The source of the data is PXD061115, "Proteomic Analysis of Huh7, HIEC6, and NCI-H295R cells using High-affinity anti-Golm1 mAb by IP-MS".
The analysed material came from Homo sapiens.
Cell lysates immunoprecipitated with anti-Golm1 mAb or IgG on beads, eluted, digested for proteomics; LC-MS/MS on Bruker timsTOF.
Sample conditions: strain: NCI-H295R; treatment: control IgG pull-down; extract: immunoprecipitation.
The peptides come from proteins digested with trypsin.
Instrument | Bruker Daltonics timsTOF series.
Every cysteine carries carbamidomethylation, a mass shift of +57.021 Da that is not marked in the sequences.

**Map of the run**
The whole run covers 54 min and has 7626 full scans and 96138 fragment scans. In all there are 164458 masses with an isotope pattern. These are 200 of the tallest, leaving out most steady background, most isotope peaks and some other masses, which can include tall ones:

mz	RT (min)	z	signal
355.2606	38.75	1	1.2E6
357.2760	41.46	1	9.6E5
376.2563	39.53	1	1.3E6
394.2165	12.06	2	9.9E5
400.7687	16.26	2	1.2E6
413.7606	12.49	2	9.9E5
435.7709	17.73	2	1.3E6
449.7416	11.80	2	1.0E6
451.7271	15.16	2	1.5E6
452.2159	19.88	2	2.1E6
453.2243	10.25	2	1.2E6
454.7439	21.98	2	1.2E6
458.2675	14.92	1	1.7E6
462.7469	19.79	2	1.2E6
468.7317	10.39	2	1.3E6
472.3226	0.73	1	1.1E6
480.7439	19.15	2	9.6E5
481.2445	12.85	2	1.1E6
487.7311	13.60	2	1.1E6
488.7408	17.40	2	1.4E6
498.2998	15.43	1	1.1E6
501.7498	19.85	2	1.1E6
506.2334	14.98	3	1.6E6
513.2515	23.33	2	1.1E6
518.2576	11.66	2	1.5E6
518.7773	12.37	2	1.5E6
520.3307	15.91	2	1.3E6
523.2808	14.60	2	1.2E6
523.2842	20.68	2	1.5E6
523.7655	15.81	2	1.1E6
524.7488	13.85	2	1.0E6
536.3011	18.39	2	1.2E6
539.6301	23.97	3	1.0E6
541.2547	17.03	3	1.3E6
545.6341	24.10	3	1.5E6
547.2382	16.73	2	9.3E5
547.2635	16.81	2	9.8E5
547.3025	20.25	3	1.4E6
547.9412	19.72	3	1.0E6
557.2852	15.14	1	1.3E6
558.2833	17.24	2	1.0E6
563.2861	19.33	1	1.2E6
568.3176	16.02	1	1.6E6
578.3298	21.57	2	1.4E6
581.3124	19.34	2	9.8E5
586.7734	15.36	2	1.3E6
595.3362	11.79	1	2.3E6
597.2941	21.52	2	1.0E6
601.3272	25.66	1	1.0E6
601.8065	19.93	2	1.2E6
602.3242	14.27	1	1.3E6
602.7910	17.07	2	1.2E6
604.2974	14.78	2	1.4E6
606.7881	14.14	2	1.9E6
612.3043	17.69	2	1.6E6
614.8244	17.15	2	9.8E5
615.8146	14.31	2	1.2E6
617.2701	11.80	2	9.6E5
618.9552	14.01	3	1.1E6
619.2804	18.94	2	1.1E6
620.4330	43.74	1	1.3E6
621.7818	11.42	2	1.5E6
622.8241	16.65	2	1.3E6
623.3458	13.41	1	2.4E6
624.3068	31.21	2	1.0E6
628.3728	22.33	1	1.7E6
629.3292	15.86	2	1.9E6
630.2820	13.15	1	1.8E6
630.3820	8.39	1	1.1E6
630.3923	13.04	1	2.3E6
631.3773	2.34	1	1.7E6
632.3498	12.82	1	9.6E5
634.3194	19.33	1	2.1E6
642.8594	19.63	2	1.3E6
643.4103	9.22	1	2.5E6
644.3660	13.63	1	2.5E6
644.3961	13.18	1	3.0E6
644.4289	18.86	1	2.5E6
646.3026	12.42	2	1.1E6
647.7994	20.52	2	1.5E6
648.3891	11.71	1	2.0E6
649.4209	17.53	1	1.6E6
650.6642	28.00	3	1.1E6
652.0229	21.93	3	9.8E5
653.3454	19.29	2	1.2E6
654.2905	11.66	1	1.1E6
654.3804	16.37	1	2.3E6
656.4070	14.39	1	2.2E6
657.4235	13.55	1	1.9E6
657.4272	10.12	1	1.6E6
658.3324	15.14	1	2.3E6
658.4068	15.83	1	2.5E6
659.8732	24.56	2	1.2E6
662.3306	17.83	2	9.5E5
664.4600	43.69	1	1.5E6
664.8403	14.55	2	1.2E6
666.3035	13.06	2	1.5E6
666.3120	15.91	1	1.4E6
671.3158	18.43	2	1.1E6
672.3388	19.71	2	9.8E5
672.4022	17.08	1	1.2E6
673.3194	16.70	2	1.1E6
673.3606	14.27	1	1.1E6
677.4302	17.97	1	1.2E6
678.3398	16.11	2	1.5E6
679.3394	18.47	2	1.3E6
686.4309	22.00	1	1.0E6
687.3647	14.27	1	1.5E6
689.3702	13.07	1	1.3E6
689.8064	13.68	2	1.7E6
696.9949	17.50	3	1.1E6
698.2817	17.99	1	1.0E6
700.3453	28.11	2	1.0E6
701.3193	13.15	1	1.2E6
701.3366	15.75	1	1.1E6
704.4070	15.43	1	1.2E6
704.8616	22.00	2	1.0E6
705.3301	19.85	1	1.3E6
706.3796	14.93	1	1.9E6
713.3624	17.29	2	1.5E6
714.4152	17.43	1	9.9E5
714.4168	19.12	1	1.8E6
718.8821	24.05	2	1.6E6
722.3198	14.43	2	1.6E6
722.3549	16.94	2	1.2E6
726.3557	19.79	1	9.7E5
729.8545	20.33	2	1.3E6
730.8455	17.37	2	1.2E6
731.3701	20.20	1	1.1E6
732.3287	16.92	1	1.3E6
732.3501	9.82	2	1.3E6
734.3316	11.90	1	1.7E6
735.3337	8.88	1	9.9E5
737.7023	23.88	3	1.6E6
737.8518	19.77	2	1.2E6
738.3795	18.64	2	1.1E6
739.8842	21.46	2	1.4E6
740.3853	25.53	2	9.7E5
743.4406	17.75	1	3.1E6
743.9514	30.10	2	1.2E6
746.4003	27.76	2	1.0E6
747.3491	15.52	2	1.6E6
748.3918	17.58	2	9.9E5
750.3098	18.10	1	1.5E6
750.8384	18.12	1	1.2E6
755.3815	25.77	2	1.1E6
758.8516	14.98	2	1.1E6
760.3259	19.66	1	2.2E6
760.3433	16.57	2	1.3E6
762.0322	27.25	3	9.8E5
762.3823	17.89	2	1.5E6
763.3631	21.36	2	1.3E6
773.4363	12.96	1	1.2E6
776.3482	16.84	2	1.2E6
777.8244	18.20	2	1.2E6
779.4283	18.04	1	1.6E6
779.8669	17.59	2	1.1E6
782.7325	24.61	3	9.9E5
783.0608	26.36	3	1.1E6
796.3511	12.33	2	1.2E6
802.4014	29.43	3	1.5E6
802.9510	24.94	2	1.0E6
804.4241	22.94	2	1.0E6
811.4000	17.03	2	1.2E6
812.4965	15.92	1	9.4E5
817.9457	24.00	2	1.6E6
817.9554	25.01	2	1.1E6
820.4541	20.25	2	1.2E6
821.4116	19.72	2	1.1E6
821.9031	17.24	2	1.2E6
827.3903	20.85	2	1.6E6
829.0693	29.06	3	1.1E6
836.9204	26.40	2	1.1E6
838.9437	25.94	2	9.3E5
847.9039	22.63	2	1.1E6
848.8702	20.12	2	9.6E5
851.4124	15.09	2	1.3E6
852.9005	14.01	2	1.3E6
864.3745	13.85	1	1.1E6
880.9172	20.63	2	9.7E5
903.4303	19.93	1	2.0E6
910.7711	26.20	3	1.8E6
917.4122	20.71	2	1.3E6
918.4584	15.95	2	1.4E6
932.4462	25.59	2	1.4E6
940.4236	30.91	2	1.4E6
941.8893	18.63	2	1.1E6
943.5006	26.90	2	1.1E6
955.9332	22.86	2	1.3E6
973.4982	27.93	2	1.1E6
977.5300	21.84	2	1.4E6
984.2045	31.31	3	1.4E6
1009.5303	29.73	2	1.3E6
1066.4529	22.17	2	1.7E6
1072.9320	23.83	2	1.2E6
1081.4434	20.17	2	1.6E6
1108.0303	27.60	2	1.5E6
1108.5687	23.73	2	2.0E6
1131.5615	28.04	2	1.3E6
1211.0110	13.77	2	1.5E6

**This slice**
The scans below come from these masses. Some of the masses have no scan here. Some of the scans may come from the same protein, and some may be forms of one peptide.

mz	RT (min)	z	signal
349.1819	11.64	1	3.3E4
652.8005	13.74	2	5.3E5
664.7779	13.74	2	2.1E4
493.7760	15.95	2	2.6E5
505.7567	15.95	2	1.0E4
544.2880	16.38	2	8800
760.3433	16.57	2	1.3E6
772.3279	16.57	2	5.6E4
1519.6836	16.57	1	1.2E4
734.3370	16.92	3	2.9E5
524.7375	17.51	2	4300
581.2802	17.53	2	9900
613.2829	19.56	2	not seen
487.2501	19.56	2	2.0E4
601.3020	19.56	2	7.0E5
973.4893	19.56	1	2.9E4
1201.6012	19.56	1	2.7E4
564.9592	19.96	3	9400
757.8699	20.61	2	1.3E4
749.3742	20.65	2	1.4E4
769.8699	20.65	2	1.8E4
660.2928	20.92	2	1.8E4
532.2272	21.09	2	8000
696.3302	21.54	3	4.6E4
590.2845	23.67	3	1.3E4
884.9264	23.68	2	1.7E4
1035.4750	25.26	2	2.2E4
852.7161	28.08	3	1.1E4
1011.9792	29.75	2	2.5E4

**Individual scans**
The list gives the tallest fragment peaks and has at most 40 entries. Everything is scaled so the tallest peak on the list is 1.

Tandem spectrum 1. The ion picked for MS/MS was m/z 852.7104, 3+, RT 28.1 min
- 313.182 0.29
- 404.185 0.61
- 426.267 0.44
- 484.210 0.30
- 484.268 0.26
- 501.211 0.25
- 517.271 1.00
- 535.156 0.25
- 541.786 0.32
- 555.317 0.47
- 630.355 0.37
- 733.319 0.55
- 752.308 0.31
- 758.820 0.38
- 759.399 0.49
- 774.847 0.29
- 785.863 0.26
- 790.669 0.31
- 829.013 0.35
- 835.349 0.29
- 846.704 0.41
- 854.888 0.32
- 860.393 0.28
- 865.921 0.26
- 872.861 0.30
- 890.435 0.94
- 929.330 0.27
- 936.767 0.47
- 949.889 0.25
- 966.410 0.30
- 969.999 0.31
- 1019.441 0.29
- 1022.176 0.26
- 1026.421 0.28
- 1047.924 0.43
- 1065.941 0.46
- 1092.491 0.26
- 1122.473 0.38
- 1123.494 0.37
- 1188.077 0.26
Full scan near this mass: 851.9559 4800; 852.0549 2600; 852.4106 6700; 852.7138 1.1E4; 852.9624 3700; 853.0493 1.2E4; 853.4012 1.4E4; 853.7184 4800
Suggested sequence: IAQLEEELEEEQSNMELLNDR with an aluminium ion in place of three protons (+23.958 Da) (unlocalised) - toss-up
What each peak is: b3 (313.182); y3 (404.185); b4 (426.267); y4 (517.271); b5 (555.317); y5 (630.355); y6 (759.399); prec-H2O³⁺ (846.704); y7 (890.435); y17²⁺ (1065.941); y18²⁺ (1122.473)

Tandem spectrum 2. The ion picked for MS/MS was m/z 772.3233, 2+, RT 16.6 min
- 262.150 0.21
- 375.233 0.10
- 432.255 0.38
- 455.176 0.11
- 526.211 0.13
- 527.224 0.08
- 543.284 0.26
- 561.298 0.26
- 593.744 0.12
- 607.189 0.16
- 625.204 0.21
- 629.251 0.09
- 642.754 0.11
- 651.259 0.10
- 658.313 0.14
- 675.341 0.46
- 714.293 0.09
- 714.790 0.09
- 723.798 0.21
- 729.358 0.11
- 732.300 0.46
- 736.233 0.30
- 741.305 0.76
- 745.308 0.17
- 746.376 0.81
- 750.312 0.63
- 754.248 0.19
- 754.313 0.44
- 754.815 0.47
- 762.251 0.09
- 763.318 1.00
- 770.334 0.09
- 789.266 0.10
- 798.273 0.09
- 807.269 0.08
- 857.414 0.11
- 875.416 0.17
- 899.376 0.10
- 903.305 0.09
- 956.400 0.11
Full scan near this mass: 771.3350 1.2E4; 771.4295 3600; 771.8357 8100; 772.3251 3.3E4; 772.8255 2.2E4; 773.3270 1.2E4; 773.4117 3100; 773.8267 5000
Suggested sequence: ELDDATEANEGLSR and an aluminium ion in place of three protons (+23.958 Da), position not fixed by the fragments - very likely
What each peak is: y2 (262.150); y3 (375.233); y4 (432.255); b4-H2O (455.176); b5-H2O (526.211); y10-H2O²⁺ (527.224); y5-H2O (543.284); y5 (561.298); y11²⁺ (593.744); y12-NH3²⁺ (642.754); y12²⁺ (651.259); y6-NH3 (658.313); y6 (675.341); y7-NH3 (729.358); y7 (746.376); prec-H2O²⁺ (763.318); b7 (798.273); y8 (899.376)

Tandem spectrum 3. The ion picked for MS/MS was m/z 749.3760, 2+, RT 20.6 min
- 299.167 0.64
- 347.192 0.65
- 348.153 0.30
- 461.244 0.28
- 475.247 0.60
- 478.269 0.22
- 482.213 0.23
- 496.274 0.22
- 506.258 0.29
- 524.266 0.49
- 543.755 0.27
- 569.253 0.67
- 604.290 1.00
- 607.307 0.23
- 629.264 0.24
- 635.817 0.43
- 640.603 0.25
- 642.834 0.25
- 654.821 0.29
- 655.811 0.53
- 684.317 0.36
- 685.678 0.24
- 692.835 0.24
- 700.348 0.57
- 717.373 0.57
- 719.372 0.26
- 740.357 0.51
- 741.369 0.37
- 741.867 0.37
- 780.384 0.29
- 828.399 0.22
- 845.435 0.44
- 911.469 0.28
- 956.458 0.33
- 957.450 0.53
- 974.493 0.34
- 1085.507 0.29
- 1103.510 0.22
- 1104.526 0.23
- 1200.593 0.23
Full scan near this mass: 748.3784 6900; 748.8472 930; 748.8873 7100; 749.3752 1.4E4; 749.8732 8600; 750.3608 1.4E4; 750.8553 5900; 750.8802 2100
Suggested sequence: no confident match

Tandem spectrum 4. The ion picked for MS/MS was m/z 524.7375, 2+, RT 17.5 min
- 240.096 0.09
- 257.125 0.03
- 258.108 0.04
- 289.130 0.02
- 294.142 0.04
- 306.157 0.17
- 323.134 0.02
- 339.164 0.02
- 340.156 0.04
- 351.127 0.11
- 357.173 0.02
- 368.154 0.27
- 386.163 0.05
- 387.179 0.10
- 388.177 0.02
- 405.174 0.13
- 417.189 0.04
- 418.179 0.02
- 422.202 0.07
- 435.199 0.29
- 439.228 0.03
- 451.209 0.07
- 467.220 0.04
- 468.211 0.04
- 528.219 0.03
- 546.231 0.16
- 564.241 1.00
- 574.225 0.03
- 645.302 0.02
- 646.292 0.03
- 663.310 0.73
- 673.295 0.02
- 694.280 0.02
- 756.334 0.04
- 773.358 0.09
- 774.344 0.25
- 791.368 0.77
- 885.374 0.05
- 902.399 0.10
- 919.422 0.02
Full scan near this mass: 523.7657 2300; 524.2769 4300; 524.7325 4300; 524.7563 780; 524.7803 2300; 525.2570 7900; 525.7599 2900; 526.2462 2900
Suggested sequence: EQQVEEMR - near certain
What each peak is: b2-H2O (240.096); int(QQ) (257.125); b2 (258.108); y2-NH3 (289.130); y2 (306.157); int(QVE-H2O) (339.164); int(QVE) (357.173); b3-H2O (368.154); b3 (386.163); y6-H2O²⁺ (387.179); y3-H2O (417.189); y3-NH3 (418.179); y3 (435.199); y7-H2O²⁺ (451.209); b4-H2O (467.220); b4-NH3 (468.211); y4-H2O (546.231); y4 (564.241); y5-H2O (645.302); y5 (663.310); y6-H2O (773.358); y6-NH3 (774.344); y6 (791.368); y7-NH3 (902.399); y7 (919.422)

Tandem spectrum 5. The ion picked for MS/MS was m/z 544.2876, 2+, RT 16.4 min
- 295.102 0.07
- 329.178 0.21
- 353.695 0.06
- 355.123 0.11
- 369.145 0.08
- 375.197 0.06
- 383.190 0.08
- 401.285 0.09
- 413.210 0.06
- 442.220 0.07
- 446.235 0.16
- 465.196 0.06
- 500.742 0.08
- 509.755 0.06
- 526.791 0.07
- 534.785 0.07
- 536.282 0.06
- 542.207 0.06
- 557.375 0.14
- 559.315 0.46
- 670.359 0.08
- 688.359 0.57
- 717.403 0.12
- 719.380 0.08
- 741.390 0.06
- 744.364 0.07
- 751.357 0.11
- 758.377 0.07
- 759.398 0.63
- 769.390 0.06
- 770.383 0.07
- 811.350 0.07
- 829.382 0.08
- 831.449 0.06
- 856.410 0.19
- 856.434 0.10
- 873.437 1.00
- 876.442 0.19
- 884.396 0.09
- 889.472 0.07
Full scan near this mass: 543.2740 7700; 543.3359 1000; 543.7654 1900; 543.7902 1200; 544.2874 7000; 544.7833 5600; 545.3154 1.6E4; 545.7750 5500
Suggested sequence: TLNAELAAER - near certain
What each peak is: b3 (329.178); y3 (375.197); b4-NH3 (383.190); y4 (446.235); y5 (559.315); y6-H2O (670.359); y6 (688.359); y7-H2O (741.390); y7 (759.398); y8-NH3 (856.410); y8 (873.437)

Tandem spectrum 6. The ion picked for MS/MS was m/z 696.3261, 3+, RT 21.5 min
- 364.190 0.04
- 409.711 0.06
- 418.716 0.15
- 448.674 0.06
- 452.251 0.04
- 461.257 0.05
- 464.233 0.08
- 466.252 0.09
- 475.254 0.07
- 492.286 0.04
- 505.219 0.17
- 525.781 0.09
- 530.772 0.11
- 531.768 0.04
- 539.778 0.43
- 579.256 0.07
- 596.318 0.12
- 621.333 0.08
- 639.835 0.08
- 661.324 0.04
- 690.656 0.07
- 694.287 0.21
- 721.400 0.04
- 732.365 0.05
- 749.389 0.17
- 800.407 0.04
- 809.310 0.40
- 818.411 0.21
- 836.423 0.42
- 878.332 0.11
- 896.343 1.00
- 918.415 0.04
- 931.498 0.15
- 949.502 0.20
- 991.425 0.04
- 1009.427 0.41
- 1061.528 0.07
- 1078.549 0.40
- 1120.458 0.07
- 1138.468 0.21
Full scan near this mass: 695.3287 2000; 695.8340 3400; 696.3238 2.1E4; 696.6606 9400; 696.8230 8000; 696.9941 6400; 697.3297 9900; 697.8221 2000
Suggested sequence: QLHLEGASLELSDDDTESK - near certain
What each peak is: b8-H2O²⁺ (409.711); b8²⁺ (418.716); y8²⁺ (448.674); y4 (464.233); b9-H2O²⁺ (466.252); b9²⁺ (475.254); b4 (492.286); y9²⁺ (505.219); b10-H2O²⁺ (530.772); b10²⁺ (539.778); y5 (579.256); b11²⁺ (596.318); b5 (621.333); b12²⁺ (639.835); b6-NH3 (661.324); prec-NH3³⁺ (690.656); y6 (694.287); a7 (721.400); b7-NH3 (732.365); b7 (749.389); y7 (809.310); b8-H2O (818.411); b8 (836.423); y8-H2O (878.332); y8 (896.343); b17-H2O²⁺ (918.415); b9-H2O (931.498); b9 (949.502); y9-H2O (991.425); y9 (1009.427); b10-NH3 (1061.528); b10 (1078.549); y10-H2O (1120.458); y10 (1138.468)

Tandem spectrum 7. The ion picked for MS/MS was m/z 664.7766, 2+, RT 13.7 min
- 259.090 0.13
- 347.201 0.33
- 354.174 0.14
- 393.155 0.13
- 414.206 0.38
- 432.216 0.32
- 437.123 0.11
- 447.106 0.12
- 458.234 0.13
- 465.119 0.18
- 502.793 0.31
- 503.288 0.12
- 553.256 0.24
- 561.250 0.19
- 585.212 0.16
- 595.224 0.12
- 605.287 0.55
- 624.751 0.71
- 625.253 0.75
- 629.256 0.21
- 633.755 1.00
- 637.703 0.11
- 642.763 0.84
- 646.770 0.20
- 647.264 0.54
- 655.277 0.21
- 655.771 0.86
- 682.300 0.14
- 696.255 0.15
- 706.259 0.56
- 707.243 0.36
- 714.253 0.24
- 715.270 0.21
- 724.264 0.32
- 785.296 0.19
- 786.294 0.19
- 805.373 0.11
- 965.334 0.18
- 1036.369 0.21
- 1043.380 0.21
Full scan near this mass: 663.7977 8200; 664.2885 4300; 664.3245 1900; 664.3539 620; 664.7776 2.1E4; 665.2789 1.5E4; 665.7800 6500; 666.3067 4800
Suggested sequence: QLEEAEEEATR + an aluminium ion in place of three protons (+23.958 Da) (site open) - long shot
What each peak is: y3 (347.201); y4-H2O (458.234); b5 (595.224); y5 (605.287); prec-H2O²⁺ (655.771); b6-H2O (706.259); b6-NH3 (707.243); b6 (724.264); y7 (805.373); b8-NH3 (965.334); b9-NH3 (1036.369)

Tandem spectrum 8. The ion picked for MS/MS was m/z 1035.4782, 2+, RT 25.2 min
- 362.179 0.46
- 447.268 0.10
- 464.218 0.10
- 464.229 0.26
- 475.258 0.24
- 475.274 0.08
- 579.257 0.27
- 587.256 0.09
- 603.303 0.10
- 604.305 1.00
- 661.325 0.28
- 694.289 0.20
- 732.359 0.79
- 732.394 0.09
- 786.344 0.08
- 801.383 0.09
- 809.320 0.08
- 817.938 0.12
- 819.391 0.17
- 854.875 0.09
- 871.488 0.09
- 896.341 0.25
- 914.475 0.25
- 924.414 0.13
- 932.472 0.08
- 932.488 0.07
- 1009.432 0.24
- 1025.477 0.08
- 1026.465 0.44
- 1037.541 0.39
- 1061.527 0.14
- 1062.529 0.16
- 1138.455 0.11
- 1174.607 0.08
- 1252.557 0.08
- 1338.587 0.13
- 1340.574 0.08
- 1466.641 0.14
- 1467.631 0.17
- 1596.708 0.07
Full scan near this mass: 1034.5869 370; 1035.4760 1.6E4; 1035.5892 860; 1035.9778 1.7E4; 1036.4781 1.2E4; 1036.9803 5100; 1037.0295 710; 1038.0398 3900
Against scan 6, this peptide measures about 17.01 Da lighter. The peaks in common include scan 6's y4, y5, y6, y7, y8, y9 and y10. Moved by the same mass: scan 6's b4 to 475.274, b5 to 604.305, b7 to 732.359, b8 to 819.391, b9 to 932.488.
Suggested sequence: [Gln->pyro-Glu]-QLHLEGASLELSDDDTESK - near certain
What each peak is: b3 (362.179); a4 (447.268); y4 (464.229); b4 (475.274); y5 (579.257); b5 (604.305); b6 (661.325); y6 (694.289); b7 (732.359); b8-H2O (801.383); y7 (809.320); b8 (819.391); y16²⁺ (854.875); y8 (896.341); b9-H2O (914.475); b9 (932.488); y9 (1009.432); prec-H2O²⁺ (1026.465); b10 (1061.527); b10+i (1062.529); y10 (1138.455); b11 (1174.607); y12 (1338.587); y14 (1466.641)

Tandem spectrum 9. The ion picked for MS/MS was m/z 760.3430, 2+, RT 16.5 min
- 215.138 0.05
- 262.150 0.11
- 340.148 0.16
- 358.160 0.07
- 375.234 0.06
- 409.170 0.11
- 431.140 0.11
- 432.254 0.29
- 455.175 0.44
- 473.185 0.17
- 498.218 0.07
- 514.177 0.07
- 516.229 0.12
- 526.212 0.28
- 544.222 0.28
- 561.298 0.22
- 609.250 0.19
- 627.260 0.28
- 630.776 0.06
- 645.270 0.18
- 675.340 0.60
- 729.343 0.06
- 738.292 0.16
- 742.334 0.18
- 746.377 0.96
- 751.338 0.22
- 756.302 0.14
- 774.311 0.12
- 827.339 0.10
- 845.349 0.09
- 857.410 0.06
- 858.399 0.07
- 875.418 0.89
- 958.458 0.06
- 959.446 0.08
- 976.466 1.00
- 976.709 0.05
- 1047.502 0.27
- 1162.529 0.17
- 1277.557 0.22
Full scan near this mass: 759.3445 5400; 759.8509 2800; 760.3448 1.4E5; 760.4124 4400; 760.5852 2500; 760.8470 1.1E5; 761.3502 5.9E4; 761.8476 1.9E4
Relative to scan 2, this peptide measures about 23.96 Da lighter. Recurring here: scan 2's y2, y3, y4, y5, y6 and y7. Shifted by that mass: that scan's b7 to 774.311, y8 to 875.418.
Suggested sequence: ELDDATEANEGLSR - near certain
What each peak is: a2 (215.138); y2 (262.150); b3-H2O (340.148); b3 (358.160); y3 (375.234); y4 (432.254); b4-H2O (455.175); b4 (473.185); a5 (516.229); b5-H2O (526.212); b5 (544.222); y5 (561.298); b6-H2O (627.260); b6 (645.270); y6 (675.340); y7-NH3 (729.343); y7 (746.377); prec-H2O²⁺ (751.338); b7-H2O (756.302); b7 (774.311); b8-H2O (827.339); b8 (845.349); y8-H2O (857.410); y8-NH3 (858.399); y8 (875.418); y9-H2O (958.458); y9-NH3 (959.446); y9 (976.466); y10 (1047.502); y11 (1162.529); y12 (1277.557)

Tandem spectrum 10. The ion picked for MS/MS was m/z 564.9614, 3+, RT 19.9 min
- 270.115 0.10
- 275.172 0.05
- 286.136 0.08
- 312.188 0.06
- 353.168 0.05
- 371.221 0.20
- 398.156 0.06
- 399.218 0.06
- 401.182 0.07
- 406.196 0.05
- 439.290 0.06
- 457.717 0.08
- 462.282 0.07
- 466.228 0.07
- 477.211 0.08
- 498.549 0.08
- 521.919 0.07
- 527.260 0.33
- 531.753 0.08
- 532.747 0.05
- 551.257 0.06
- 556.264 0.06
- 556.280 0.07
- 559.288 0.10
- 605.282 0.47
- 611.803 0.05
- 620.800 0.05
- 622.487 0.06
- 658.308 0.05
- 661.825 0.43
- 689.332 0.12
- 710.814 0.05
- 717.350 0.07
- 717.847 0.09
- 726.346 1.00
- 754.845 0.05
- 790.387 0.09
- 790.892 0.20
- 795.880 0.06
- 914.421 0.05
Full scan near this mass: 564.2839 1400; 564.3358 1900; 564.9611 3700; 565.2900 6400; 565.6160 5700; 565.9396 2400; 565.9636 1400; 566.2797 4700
Suggested sequence: LKEIFMQVEDERR - near certain
What each peak is: b3 (371.221); y7-NH3²⁺ (457.717); y7²⁺ (466.228); y12³⁺ (527.260); y8²⁺ (531.753); prec-NH3³⁺ (559.288); y9²⁺ (605.282); y10²⁺ (661.825); y11²⁺ (726.346); y12²⁺ (790.387); y7-NH3 (914.421)

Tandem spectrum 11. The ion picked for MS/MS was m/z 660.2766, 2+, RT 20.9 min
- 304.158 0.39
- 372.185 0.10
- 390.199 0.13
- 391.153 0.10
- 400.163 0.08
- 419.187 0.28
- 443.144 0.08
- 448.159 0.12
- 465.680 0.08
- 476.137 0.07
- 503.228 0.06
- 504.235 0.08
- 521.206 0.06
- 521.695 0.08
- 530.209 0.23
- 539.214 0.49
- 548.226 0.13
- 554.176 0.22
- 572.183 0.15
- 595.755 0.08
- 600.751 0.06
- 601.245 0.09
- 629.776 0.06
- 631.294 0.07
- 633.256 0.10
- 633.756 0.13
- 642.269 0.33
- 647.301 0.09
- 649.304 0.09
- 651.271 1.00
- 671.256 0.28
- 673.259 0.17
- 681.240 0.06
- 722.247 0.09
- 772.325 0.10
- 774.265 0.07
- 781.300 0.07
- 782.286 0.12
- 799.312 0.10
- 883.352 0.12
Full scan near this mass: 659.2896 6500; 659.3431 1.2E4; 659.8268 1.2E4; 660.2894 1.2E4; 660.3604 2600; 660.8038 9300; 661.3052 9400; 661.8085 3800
Suggested sequence: EIFMQVEDER, carrying an aluminium ion in place of three protons (+23.958 Da) at an undetermined site - very likely
What each peak is: y2 (304.158); b3-H2O (372.185); b3 (390.199); y6-H2O²⁺ (391.153); y6²⁺ (400.163); y3 (419.187); y7²⁺ (465.680); b4-H2O (503.228); y8-H2O²⁺ (530.209); y8²⁺ (539.214); y4-H2O (554.176); y4 (572.183); y9²⁺ (595.755); b5-H2O (631.294); b5 (649.304); prec-H2O²⁺ (651.271); y5 (671.256); y6-H2O (781.300); y6-NH3 (782.286); y6 (799.312); b7-H2O (883.352)

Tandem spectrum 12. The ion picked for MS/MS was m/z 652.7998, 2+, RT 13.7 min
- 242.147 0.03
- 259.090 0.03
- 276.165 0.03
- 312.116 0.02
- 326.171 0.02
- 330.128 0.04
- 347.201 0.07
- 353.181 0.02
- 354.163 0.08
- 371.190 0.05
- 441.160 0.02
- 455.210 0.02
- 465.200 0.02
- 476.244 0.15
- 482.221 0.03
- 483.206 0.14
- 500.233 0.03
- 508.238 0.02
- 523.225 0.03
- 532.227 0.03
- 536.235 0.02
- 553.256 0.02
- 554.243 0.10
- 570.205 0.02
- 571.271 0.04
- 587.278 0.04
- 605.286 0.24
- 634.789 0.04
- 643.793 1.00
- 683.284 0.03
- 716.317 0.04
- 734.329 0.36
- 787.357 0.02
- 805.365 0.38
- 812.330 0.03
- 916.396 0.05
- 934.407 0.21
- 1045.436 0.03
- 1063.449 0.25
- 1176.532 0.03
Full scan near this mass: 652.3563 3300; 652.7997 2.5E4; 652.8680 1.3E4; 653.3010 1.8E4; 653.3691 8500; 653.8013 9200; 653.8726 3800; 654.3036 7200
Suggested sequence: QLEEAEEEATR - near certain
What each peak is: b2 (242.147); int(EE) (259.090); y2 (276.165); int(EEA-H2O) (312.116); int(EEA) (330.128); y3 (347.201); b3-H2O (353.181); b3-NH3 (354.163); b3 (371.190); y4 (476.244); b4-H2O (482.221); b4-NH3 (483.206); b4 (500.233); y9-H2O²⁺ (523.225); y9²⁺ (532.227); b5-H2O (553.256); b5-NH3 (554.243); b5 (571.271); y5-H2O (587.278); y5 (605.286); prec-H2O²⁺ (643.793); b6-NH3 (683.284); y6-H2O (716.317); y6 (734.329); y7-H2O (787.357); y7 (805.365); b7-NH3 (812.330); y8-H2O (916.396); y8 (934.407); y9-H2O (1045.436); y9 (1063.449); y10 (1176.532)

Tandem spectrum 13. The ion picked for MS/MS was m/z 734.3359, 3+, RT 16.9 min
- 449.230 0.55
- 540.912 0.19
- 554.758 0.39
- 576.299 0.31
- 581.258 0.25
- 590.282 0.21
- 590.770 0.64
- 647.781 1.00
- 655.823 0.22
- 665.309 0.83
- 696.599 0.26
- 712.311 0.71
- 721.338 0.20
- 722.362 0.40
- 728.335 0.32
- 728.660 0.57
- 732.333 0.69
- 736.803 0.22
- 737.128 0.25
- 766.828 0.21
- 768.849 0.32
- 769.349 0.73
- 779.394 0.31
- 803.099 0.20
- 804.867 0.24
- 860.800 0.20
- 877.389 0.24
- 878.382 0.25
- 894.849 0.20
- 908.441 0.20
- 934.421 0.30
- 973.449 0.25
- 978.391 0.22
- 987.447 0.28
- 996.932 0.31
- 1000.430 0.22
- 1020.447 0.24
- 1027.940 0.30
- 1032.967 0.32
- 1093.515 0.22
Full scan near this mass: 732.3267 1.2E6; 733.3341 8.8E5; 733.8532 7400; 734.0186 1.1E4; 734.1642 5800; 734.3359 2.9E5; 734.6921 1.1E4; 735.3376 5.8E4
Suggested sequence: HAEQERDELADEITN[Deamidated]SASGK - likely
What each peak is: y5 (449.230); b9²⁺ (554.758); b10-H2O²⁺ (581.258); b10²⁺ (590.282); b11²⁺ (647.781); y7 (665.309); b12²⁺ (712.311); prec-H2O³⁺ (728.335); prec-NH3³⁺ (728.660); b13²⁺ (768.849); b8-NH3 (978.391); b19²⁺ (1027.940); y11 (1093.515)

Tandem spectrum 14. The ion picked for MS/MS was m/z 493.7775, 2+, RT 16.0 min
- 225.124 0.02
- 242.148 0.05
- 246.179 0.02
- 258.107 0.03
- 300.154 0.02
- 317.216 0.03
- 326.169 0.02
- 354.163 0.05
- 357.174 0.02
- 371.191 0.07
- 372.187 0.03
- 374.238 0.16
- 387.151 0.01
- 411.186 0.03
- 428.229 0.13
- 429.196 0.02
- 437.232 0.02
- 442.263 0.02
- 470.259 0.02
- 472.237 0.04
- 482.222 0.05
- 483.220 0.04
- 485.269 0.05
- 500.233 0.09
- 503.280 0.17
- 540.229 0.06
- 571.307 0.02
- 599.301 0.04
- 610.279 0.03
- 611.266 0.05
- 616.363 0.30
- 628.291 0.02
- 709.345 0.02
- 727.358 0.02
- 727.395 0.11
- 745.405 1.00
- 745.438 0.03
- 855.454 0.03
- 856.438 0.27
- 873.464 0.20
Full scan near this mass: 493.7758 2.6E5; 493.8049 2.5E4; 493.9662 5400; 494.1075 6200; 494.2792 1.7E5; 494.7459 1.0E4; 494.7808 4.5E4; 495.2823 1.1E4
Suggested sequence: LQELEGAVK - near certain
What each peak is: b2-NH3 (225.124); b2 (242.148); y2 (246.179); int(QE) (258.107); int(LEG) (300.154); y3 (317.216); b3-NH3 (354.163); int(EGAV) (357.174); b3 (371.191); y4 (374.238); y8-H2O²⁺ (428.229); int(ELEG) (429.196); y8²⁺ (437.232); int(QELE) (500.233); y5 (503.280); y6 (616.363); y7-H2O (727.395); y7 (745.405); y8-H2O (855.454); y8-NH3 (856.438); y8 (873.464)

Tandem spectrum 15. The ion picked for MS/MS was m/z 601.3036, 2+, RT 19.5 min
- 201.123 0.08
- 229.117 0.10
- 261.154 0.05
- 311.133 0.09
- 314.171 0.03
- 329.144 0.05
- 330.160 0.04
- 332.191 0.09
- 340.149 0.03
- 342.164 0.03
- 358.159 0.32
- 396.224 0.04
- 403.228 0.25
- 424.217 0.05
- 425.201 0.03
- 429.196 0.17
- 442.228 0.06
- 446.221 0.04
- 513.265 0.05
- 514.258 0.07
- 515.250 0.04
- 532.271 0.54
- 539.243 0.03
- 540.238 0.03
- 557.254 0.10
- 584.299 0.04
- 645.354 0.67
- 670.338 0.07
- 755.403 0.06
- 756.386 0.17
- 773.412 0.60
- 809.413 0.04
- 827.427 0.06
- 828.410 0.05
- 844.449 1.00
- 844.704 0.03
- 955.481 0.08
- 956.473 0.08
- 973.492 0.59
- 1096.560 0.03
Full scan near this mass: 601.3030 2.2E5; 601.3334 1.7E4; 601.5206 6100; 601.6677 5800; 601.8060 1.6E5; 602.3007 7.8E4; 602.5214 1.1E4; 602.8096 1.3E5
Suggested sequence: DLEAQIEAANK - near certain
What each peak is: a2 (201.123); b2 (229.117); y2 (261.154); int(EAQ-H2O) (311.133); y6-H2O²⁺ (314.171); int(EAQ) (329.144); y3 (332.191); b3-H2O (340.149); b3 (358.159); y4 (403.228); b4 (429.196); int(LEAQ) (442.228); y5-H2O (514.258); y5 (532.271); b5-H2O (539.243); b5 (557.254); y6 (645.354); b6 (670.338); y7-H2O (755.403); y7-NH3 (756.386); y7 (773.412); y8-NH3 (827.427); y8 (844.449); y9-H2O (955.481); y9-NH3 (956.473); y9 (973.492)

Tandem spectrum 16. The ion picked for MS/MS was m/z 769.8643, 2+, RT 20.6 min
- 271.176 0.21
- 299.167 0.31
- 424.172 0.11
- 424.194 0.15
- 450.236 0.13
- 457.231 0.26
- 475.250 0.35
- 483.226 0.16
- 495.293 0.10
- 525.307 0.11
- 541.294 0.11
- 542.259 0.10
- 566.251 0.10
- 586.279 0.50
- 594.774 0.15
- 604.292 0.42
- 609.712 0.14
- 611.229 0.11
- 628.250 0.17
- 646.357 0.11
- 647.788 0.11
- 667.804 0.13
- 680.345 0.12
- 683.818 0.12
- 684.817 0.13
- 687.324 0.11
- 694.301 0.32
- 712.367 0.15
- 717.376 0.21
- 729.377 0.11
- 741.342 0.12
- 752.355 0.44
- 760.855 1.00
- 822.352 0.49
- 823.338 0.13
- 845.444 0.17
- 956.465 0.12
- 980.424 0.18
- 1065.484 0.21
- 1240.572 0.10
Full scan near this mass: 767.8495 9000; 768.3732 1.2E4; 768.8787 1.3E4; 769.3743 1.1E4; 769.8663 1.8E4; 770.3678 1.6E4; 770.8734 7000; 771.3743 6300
Suggested sequence: IGQLEEQLEQEAK, carrying an aluminium ion in place of three protons (+23.958 Da) at an undetermined site - very likely
What each peak is: a3 (271.176); b3 (299.167); y4 (475.250); b5 (541.294); y5-H2O (586.279); y5 (604.292); y11²⁺ (684.817); b6 (694.301); y6 (717.376); prec-H2O²⁺ (760.855); b7 (822.352); y7 (845.444); y8-H2O (980.424); y10 (1240.572)

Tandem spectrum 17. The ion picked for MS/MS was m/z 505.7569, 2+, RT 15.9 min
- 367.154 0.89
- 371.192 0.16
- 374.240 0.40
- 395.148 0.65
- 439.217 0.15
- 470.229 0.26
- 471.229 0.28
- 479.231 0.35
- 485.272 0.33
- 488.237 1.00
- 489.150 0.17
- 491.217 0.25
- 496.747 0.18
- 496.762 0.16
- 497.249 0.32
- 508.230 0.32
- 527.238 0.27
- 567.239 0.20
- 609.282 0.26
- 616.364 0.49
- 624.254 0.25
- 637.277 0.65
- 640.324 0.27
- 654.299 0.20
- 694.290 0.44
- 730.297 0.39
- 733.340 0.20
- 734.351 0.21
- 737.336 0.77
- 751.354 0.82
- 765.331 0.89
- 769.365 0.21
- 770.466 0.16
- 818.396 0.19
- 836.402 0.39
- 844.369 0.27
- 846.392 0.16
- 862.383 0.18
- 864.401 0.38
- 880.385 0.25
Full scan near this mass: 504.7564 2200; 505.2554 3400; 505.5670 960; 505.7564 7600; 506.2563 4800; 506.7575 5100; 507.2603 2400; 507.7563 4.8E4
Against scan 14, this peptide measures about 23.96 Da heavier. The peaks in common include scan 14's y4 and y6. Moved by the same mass: scan 14's b3 to 395.148, y7 to 769.365.
Suggested sequence: LQELEGAVK + an aluminium ion in place of three protons (+23.958 Da) (site open) - very likely
What each peak is: a3 (367.154); int(LEGA) (371.192); y4 (374.240); b3 (395.148); y5-H2O (485.272); prec-H2O²⁺ (496.747); prec-NH3²⁺ (497.249); b4 (508.230); a5 (609.282); y6 (616.364); b5 (637.277); b6 (694.290); a7 (737.336); y7-H2O (751.354); b7 (765.331); y7 (769.365); a8 (836.402); b8-H2O (846.392); b8 (864.401)

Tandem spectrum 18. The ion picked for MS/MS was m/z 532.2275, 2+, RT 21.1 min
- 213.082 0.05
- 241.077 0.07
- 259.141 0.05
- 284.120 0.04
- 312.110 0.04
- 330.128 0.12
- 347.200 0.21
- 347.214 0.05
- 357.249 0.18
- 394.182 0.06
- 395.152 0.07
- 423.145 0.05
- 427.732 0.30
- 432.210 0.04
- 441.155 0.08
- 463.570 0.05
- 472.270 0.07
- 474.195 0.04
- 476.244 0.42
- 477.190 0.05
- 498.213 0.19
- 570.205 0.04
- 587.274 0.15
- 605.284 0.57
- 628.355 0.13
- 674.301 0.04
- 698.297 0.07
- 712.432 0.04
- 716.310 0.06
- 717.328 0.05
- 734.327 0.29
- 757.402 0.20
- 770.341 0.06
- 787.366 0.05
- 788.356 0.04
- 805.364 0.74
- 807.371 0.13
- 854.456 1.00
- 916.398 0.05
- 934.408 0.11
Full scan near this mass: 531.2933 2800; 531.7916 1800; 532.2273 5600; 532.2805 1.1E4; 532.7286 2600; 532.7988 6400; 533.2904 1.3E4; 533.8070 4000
Relative to scan 12, the neutral mass is about 241.14 Da lighter. The peaks in common include that scan's y3, y4, y5, y6, y7 and y8. Shifted by that mass: scan 12's b5 to 330.128 (b3 here).
Suggested sequence: EEAEEEATR - near certain
What each peak is: y2-NH3 (259.141); b3 (330.128); y3 (347.200); y7-H2O²⁺ (394.182); b4-H2O (441.155); y4 (476.244); b5-H2O (570.205); y5-H2O (587.274); y5 (605.284); y6 (734.327); y7 (805.364); y8-H2O (916.398); y8 (934.408)

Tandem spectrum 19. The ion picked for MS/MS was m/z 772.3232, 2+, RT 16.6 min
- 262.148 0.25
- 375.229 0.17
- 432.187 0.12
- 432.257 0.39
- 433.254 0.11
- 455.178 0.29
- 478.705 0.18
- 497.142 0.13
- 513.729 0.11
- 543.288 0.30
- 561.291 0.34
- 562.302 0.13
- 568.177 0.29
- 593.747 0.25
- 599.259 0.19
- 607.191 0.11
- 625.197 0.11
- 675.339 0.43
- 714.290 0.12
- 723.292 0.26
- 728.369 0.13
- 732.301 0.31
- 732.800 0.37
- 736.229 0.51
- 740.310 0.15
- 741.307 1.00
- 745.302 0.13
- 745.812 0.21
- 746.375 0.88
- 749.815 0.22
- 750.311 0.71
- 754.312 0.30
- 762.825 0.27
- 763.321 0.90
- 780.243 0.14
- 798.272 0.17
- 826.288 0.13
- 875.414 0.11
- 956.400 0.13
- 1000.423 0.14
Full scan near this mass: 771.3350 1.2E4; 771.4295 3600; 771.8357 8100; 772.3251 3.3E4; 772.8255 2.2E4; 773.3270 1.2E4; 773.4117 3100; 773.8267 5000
Same precursor as scan 2 and at about the same time. A modification may sit on another residue here, which would move the fragments between the two sites. Recurring here: scan 2's b7, y2, y3, y4, y5, y6, y7 and y11²⁺.
Suggested sequence: ELDDATEANEGLSR with an aluminium ion in place of three protons (+23.958 Da); the site is not settled - very likely
What each peak is: y2 (262.148); y3 (375.229); y4 (432.257); b4 (497.142); y5-H2O (543.288); y5 (561.291); b5 (568.177); y11²⁺ (593.747); y6 (675.339); y7-H2O (728.369); y7 (746.375); prec-H2O²⁺ (763.321); b7-H2O (780.243); b7 (798.272); y8 (875.414)

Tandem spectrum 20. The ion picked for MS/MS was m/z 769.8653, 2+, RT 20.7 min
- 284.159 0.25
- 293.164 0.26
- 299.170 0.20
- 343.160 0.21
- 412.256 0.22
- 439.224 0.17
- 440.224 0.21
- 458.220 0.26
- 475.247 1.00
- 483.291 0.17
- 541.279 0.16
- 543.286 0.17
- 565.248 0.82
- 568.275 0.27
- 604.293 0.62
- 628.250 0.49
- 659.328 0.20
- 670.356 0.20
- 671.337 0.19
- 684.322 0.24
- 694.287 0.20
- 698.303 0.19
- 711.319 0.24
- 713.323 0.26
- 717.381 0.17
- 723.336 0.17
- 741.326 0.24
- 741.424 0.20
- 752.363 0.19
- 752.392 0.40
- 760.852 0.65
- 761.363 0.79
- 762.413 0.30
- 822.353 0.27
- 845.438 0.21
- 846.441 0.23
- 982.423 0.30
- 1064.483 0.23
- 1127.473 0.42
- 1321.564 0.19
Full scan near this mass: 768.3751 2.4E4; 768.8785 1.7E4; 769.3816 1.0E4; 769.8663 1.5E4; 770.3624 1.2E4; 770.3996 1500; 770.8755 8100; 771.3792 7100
The same precursor as scan 16 and at about the same time. A modification may sit on another residue here, which would move the fragments between the two sites. The peaks in common include that scan's b3, b6, b7, y4, y5, y6 and y7.
Suggested sequence: IGQLEEQLEQEAK and an aluminium ion in place of three protons (+23.958 Da), position not fixed by the fragments - very likely
What each peak is: b3 (299.170); b4 (412.256); y4-NH3 (458.220); y4 (475.247); b5 (565.248); y5 (604.293); b6 (694.287); y12²⁺ (713.323); y6 (717.381); prec-H2O²⁺ (760.852); prec-NH3²⁺ (761.363); b7 (822.353); y7 (845.438); b9 (1064.483); y9 (1127.473); b11 (1321.564)

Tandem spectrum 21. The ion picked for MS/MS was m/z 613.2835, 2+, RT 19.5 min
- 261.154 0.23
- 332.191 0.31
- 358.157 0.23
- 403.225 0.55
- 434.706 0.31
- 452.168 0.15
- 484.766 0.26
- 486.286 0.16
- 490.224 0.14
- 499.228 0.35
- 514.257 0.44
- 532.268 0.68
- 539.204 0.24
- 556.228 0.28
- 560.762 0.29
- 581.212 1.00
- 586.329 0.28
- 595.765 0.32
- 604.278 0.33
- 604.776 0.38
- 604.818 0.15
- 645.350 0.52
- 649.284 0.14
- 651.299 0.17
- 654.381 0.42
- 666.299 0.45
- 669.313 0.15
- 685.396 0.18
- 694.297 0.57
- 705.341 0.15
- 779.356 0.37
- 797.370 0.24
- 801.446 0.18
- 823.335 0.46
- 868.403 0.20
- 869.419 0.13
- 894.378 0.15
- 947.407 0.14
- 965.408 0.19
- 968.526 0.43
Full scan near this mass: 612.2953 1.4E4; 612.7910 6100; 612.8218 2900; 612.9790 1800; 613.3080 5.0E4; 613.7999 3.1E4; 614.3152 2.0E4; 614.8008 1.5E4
Suggested sequence: none found

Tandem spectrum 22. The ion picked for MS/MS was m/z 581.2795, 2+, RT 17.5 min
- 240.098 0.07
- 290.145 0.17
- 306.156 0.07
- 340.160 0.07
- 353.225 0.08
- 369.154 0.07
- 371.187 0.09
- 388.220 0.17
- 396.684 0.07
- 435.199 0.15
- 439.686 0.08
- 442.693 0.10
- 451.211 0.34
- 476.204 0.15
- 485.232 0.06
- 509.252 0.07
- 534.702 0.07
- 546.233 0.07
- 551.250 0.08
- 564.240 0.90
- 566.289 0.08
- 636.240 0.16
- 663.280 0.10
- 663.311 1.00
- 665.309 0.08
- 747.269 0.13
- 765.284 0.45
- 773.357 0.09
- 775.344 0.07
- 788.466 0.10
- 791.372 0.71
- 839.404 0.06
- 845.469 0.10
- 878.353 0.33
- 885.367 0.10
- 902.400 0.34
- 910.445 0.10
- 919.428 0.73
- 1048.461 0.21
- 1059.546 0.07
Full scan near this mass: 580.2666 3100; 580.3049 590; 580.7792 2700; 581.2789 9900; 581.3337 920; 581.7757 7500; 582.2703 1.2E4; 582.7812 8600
Compared with scan 4, the neutral mass is about 113.08 Da heavier. The peaks in common include that scan's y2, y3, y4, y5, y6 and y7. Moved by the same mass: that scan's b2 to 371.187 (b3 here).
Suggested sequence: LEQQVEEMR - near certain
What each peak is: y2 (306.156); b3 (371.187); y3 (435.199); y7-H2O²⁺ (451.211); int(EQQV) (485.232); y4-H2O (546.233); y4 (564.240); y5 (663.311); y6-H2O (773.357); y6 (791.372); y7-NH3 (902.400); y7 (919.428); y8 (1048.461)

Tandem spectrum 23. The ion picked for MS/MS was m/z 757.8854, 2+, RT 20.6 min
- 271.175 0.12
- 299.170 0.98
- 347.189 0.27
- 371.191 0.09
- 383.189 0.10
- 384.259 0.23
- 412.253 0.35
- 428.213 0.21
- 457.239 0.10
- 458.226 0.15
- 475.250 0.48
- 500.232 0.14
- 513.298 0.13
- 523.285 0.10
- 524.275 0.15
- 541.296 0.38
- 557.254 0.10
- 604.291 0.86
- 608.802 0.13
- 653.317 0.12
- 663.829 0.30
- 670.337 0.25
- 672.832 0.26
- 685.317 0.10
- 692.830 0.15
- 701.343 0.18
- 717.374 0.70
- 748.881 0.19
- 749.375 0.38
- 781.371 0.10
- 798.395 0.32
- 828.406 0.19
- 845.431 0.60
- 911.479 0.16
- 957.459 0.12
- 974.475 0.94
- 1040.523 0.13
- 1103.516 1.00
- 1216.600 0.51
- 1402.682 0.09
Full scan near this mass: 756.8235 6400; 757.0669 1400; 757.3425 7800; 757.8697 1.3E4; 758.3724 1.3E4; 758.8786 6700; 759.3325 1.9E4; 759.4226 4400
Compared with scan 16, the neutral mass is about 23.96 Da lighter. Shared peaks include scan 16's b3, b5, y4, y5, y6 and y7. Moved by the same mass, divided by the ion's charge: scan 16's b6 to 670.337, b7 to 798.395, y10 to 1216.600, y11²⁺ to 672.832.
Suggested sequence: IGQLEEQLEQEAK - near certain
What each peak is: a3 (271.175); b3 (299.170); y3 (347.189); int(QLE) (371.191); a4 (384.259); b4 (412.253); int(GQLE) (428.213); y4-H2O (457.239); y4-NH3 (458.226); y4 (475.250); int(QLEE) (500.232); a5 (513.298); b5-H2O (523.285); b5-NH3 (524.275); b5 (541.296); y5 (604.291); y10²⁺ (608.802); b6-NH3 (653.317); y11-H2O²⁺ (663.829); b6 (670.337); y11²⁺ (672.832); y12-NH3²⁺ (692.830); y12²⁺ (701.343); y6 (717.374); prec-H2O²⁺ (748.881); prec-NH3²⁺ (749.375); b7-NH3 (781.371); b7 (798.395); y7-NH3 (828.406); y7 (845.431); b8 (911.479); y8 (974.475); b9 (1040.523); y9 (1103.516); y10 (1216.600)

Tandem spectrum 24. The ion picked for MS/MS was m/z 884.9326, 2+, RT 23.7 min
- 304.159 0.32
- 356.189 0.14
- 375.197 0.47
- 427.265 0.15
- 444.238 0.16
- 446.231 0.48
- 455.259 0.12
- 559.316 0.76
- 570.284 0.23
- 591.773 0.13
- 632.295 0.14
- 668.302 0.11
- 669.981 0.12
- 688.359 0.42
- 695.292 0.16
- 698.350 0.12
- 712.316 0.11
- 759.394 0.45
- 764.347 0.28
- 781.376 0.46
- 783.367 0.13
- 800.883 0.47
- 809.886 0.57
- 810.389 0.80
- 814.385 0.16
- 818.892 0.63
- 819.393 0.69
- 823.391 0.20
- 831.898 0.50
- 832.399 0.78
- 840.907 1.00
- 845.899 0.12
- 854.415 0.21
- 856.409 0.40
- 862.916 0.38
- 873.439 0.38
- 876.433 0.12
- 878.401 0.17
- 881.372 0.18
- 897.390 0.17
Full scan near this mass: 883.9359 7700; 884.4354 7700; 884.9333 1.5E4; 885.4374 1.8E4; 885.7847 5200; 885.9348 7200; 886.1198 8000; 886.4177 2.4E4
Relative to scan 5, this peptide measures about 681.29 Da heavier. Shared peaks include scan 5's y3, y4 and y5.
Suggested sequence: TTLQVDTLNAELAAER, carrying an aluminium ion in place of three protons (+23.958 Da) at an undetermined site - very likely
What each peak is: y2 (304.159); y3 (375.197); b4 (444.238); y4 (446.231); y5 (559.316); y6-NH3 (695.292); y6 (712.316); b7 (759.394); y7 (783.367); prec-NH3²⁺ (876.433); y8 (897.390)

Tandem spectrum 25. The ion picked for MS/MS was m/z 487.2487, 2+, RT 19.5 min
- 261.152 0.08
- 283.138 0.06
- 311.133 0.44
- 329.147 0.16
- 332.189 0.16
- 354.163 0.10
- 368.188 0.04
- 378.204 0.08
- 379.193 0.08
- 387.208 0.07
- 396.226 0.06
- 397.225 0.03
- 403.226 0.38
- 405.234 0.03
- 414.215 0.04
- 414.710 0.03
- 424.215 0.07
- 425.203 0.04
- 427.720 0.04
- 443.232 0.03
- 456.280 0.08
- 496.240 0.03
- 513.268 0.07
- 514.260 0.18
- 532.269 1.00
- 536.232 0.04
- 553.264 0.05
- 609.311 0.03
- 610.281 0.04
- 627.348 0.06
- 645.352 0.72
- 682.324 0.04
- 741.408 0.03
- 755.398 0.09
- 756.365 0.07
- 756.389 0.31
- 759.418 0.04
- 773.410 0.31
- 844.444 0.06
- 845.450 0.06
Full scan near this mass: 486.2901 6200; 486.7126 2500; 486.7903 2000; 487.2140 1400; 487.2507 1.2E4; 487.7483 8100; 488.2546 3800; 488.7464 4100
Compared with scan 15, this peptide measures about 228.11 Da lighter. The two peak together, so the shorter may have broken off the longer in the ion source. Shared peaks include that scan's y2, y3, y4, y5, y6, y7 and y8. Shifted by that mass: scan 15's b5 to 329.147 (b3 here).
Suggested sequence: EAQIEAANK - near certain
What each peak is: y2 (261.152); b3-H2O (311.133); b3 (329.147); y3 (332.189); y7-H2O²⁺ (378.204); y7²⁺ (387.208); y4 (403.226); y8-NH3²⁺ (414.215); b4-H2O (424.215); b4-NH3 (425.203); y5-H2O (514.260); y5 (532.269); y6-H2O (627.348); y6 (645.352); y7-H2O (755.398); y7-NH3 (756.389); y7 (773.410); y8 (844.444); y8+i (845.450)

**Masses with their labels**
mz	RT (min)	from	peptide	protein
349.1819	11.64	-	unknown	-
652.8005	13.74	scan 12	QLEEAEEEATR	MYH10
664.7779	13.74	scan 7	QLEEAEEEATR + an aluminium ion in place of three protons (+23.958 Da) (site open) (only a guess)	MYH10, if the peptide is right
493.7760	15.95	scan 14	LQELEGAVK	MYH10
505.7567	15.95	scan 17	LQELEGAVK plus an aluminium ion in place of three protons (+23.958 Da), site not determined	MYH10
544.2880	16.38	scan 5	TLNAELAAER	MYH10
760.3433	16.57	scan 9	ELDDATEANEGLSR	MYH10
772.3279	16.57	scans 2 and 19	ELDDATEANEGLSR with an aluminium ion in place of three protons (+23.958 Da) (unlocalised)	MYH10
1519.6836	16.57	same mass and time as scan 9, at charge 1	ELDDATEANEGLSR	MYH10
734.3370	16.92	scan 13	HAEQERDELADEITN[Deamidated]SASGK (uncertain)	MYH10, if the peptide is right
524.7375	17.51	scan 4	EQQVEEMR	MYH10
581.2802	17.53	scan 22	LEQQVEEMR	MYH10
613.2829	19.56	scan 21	unknown	-
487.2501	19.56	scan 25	EAQIEAANK	MYH10
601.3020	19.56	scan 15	DLEAQIEAANK	MYH10
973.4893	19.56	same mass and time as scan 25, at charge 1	EAQIEAANK	MYH10
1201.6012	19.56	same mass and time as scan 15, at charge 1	DLEAQIEAANK	MYH10
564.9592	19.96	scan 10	LKEIFMQVEDERR	MYH10
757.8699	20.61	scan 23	IGQLEEQLEQEAK	MYH10
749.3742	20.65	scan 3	unknown	-
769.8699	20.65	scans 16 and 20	IGQLEEQLEQEAK with an aluminium ion in place of three protons (+23.958 Da) (unlocalised)	MYH10
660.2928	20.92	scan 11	EIFMQVEDER with an aluminium ion in place of three protons (+23.958 Da) (unlocalised)	MYH10
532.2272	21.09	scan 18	EEAEEEATR	MYH10
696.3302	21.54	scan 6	QLHLEGASLELSDDDTESK	MYH10
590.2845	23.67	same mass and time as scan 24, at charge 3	TTLQVDTLNAELAAER and an aluminium ion in place of three protons (+23.958 Da), position not fixed by the fragments	MYH10
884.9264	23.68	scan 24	TTLQVDTLNAELAAER, carrying an aluminium ion in place of three protons (+23.958 Da) at an undetermined site	MYH10
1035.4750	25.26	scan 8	[Gln->pyro-Glu]-QLHLEGASLELSDDDTESK	MYH10
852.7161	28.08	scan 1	IAQLEEELEEEQSNMELLNDR, carrying an aluminium ion in place of three protons (+23.958 Da) at an undetermined site (only a guess)	MYH10, if the peptide is right
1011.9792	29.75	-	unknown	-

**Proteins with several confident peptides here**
- Scans 2, 4, 5, 6, 8, 9, 10, 11, 12, 14, 15, 16, 17, 18, 19, 20, 22, 23, 24 and 25: 14 peptides of Myosin-10 (MYH10, P35580). These scans cover residues 1537-1545, 1628-1638, 1762-1777, 1801-1809, 1823-1835, 1851-1863, 1885-1895, 1906-1919 and 1945-1963 of its 1976 residues. Scans 1, 7 and 13 may belong here too.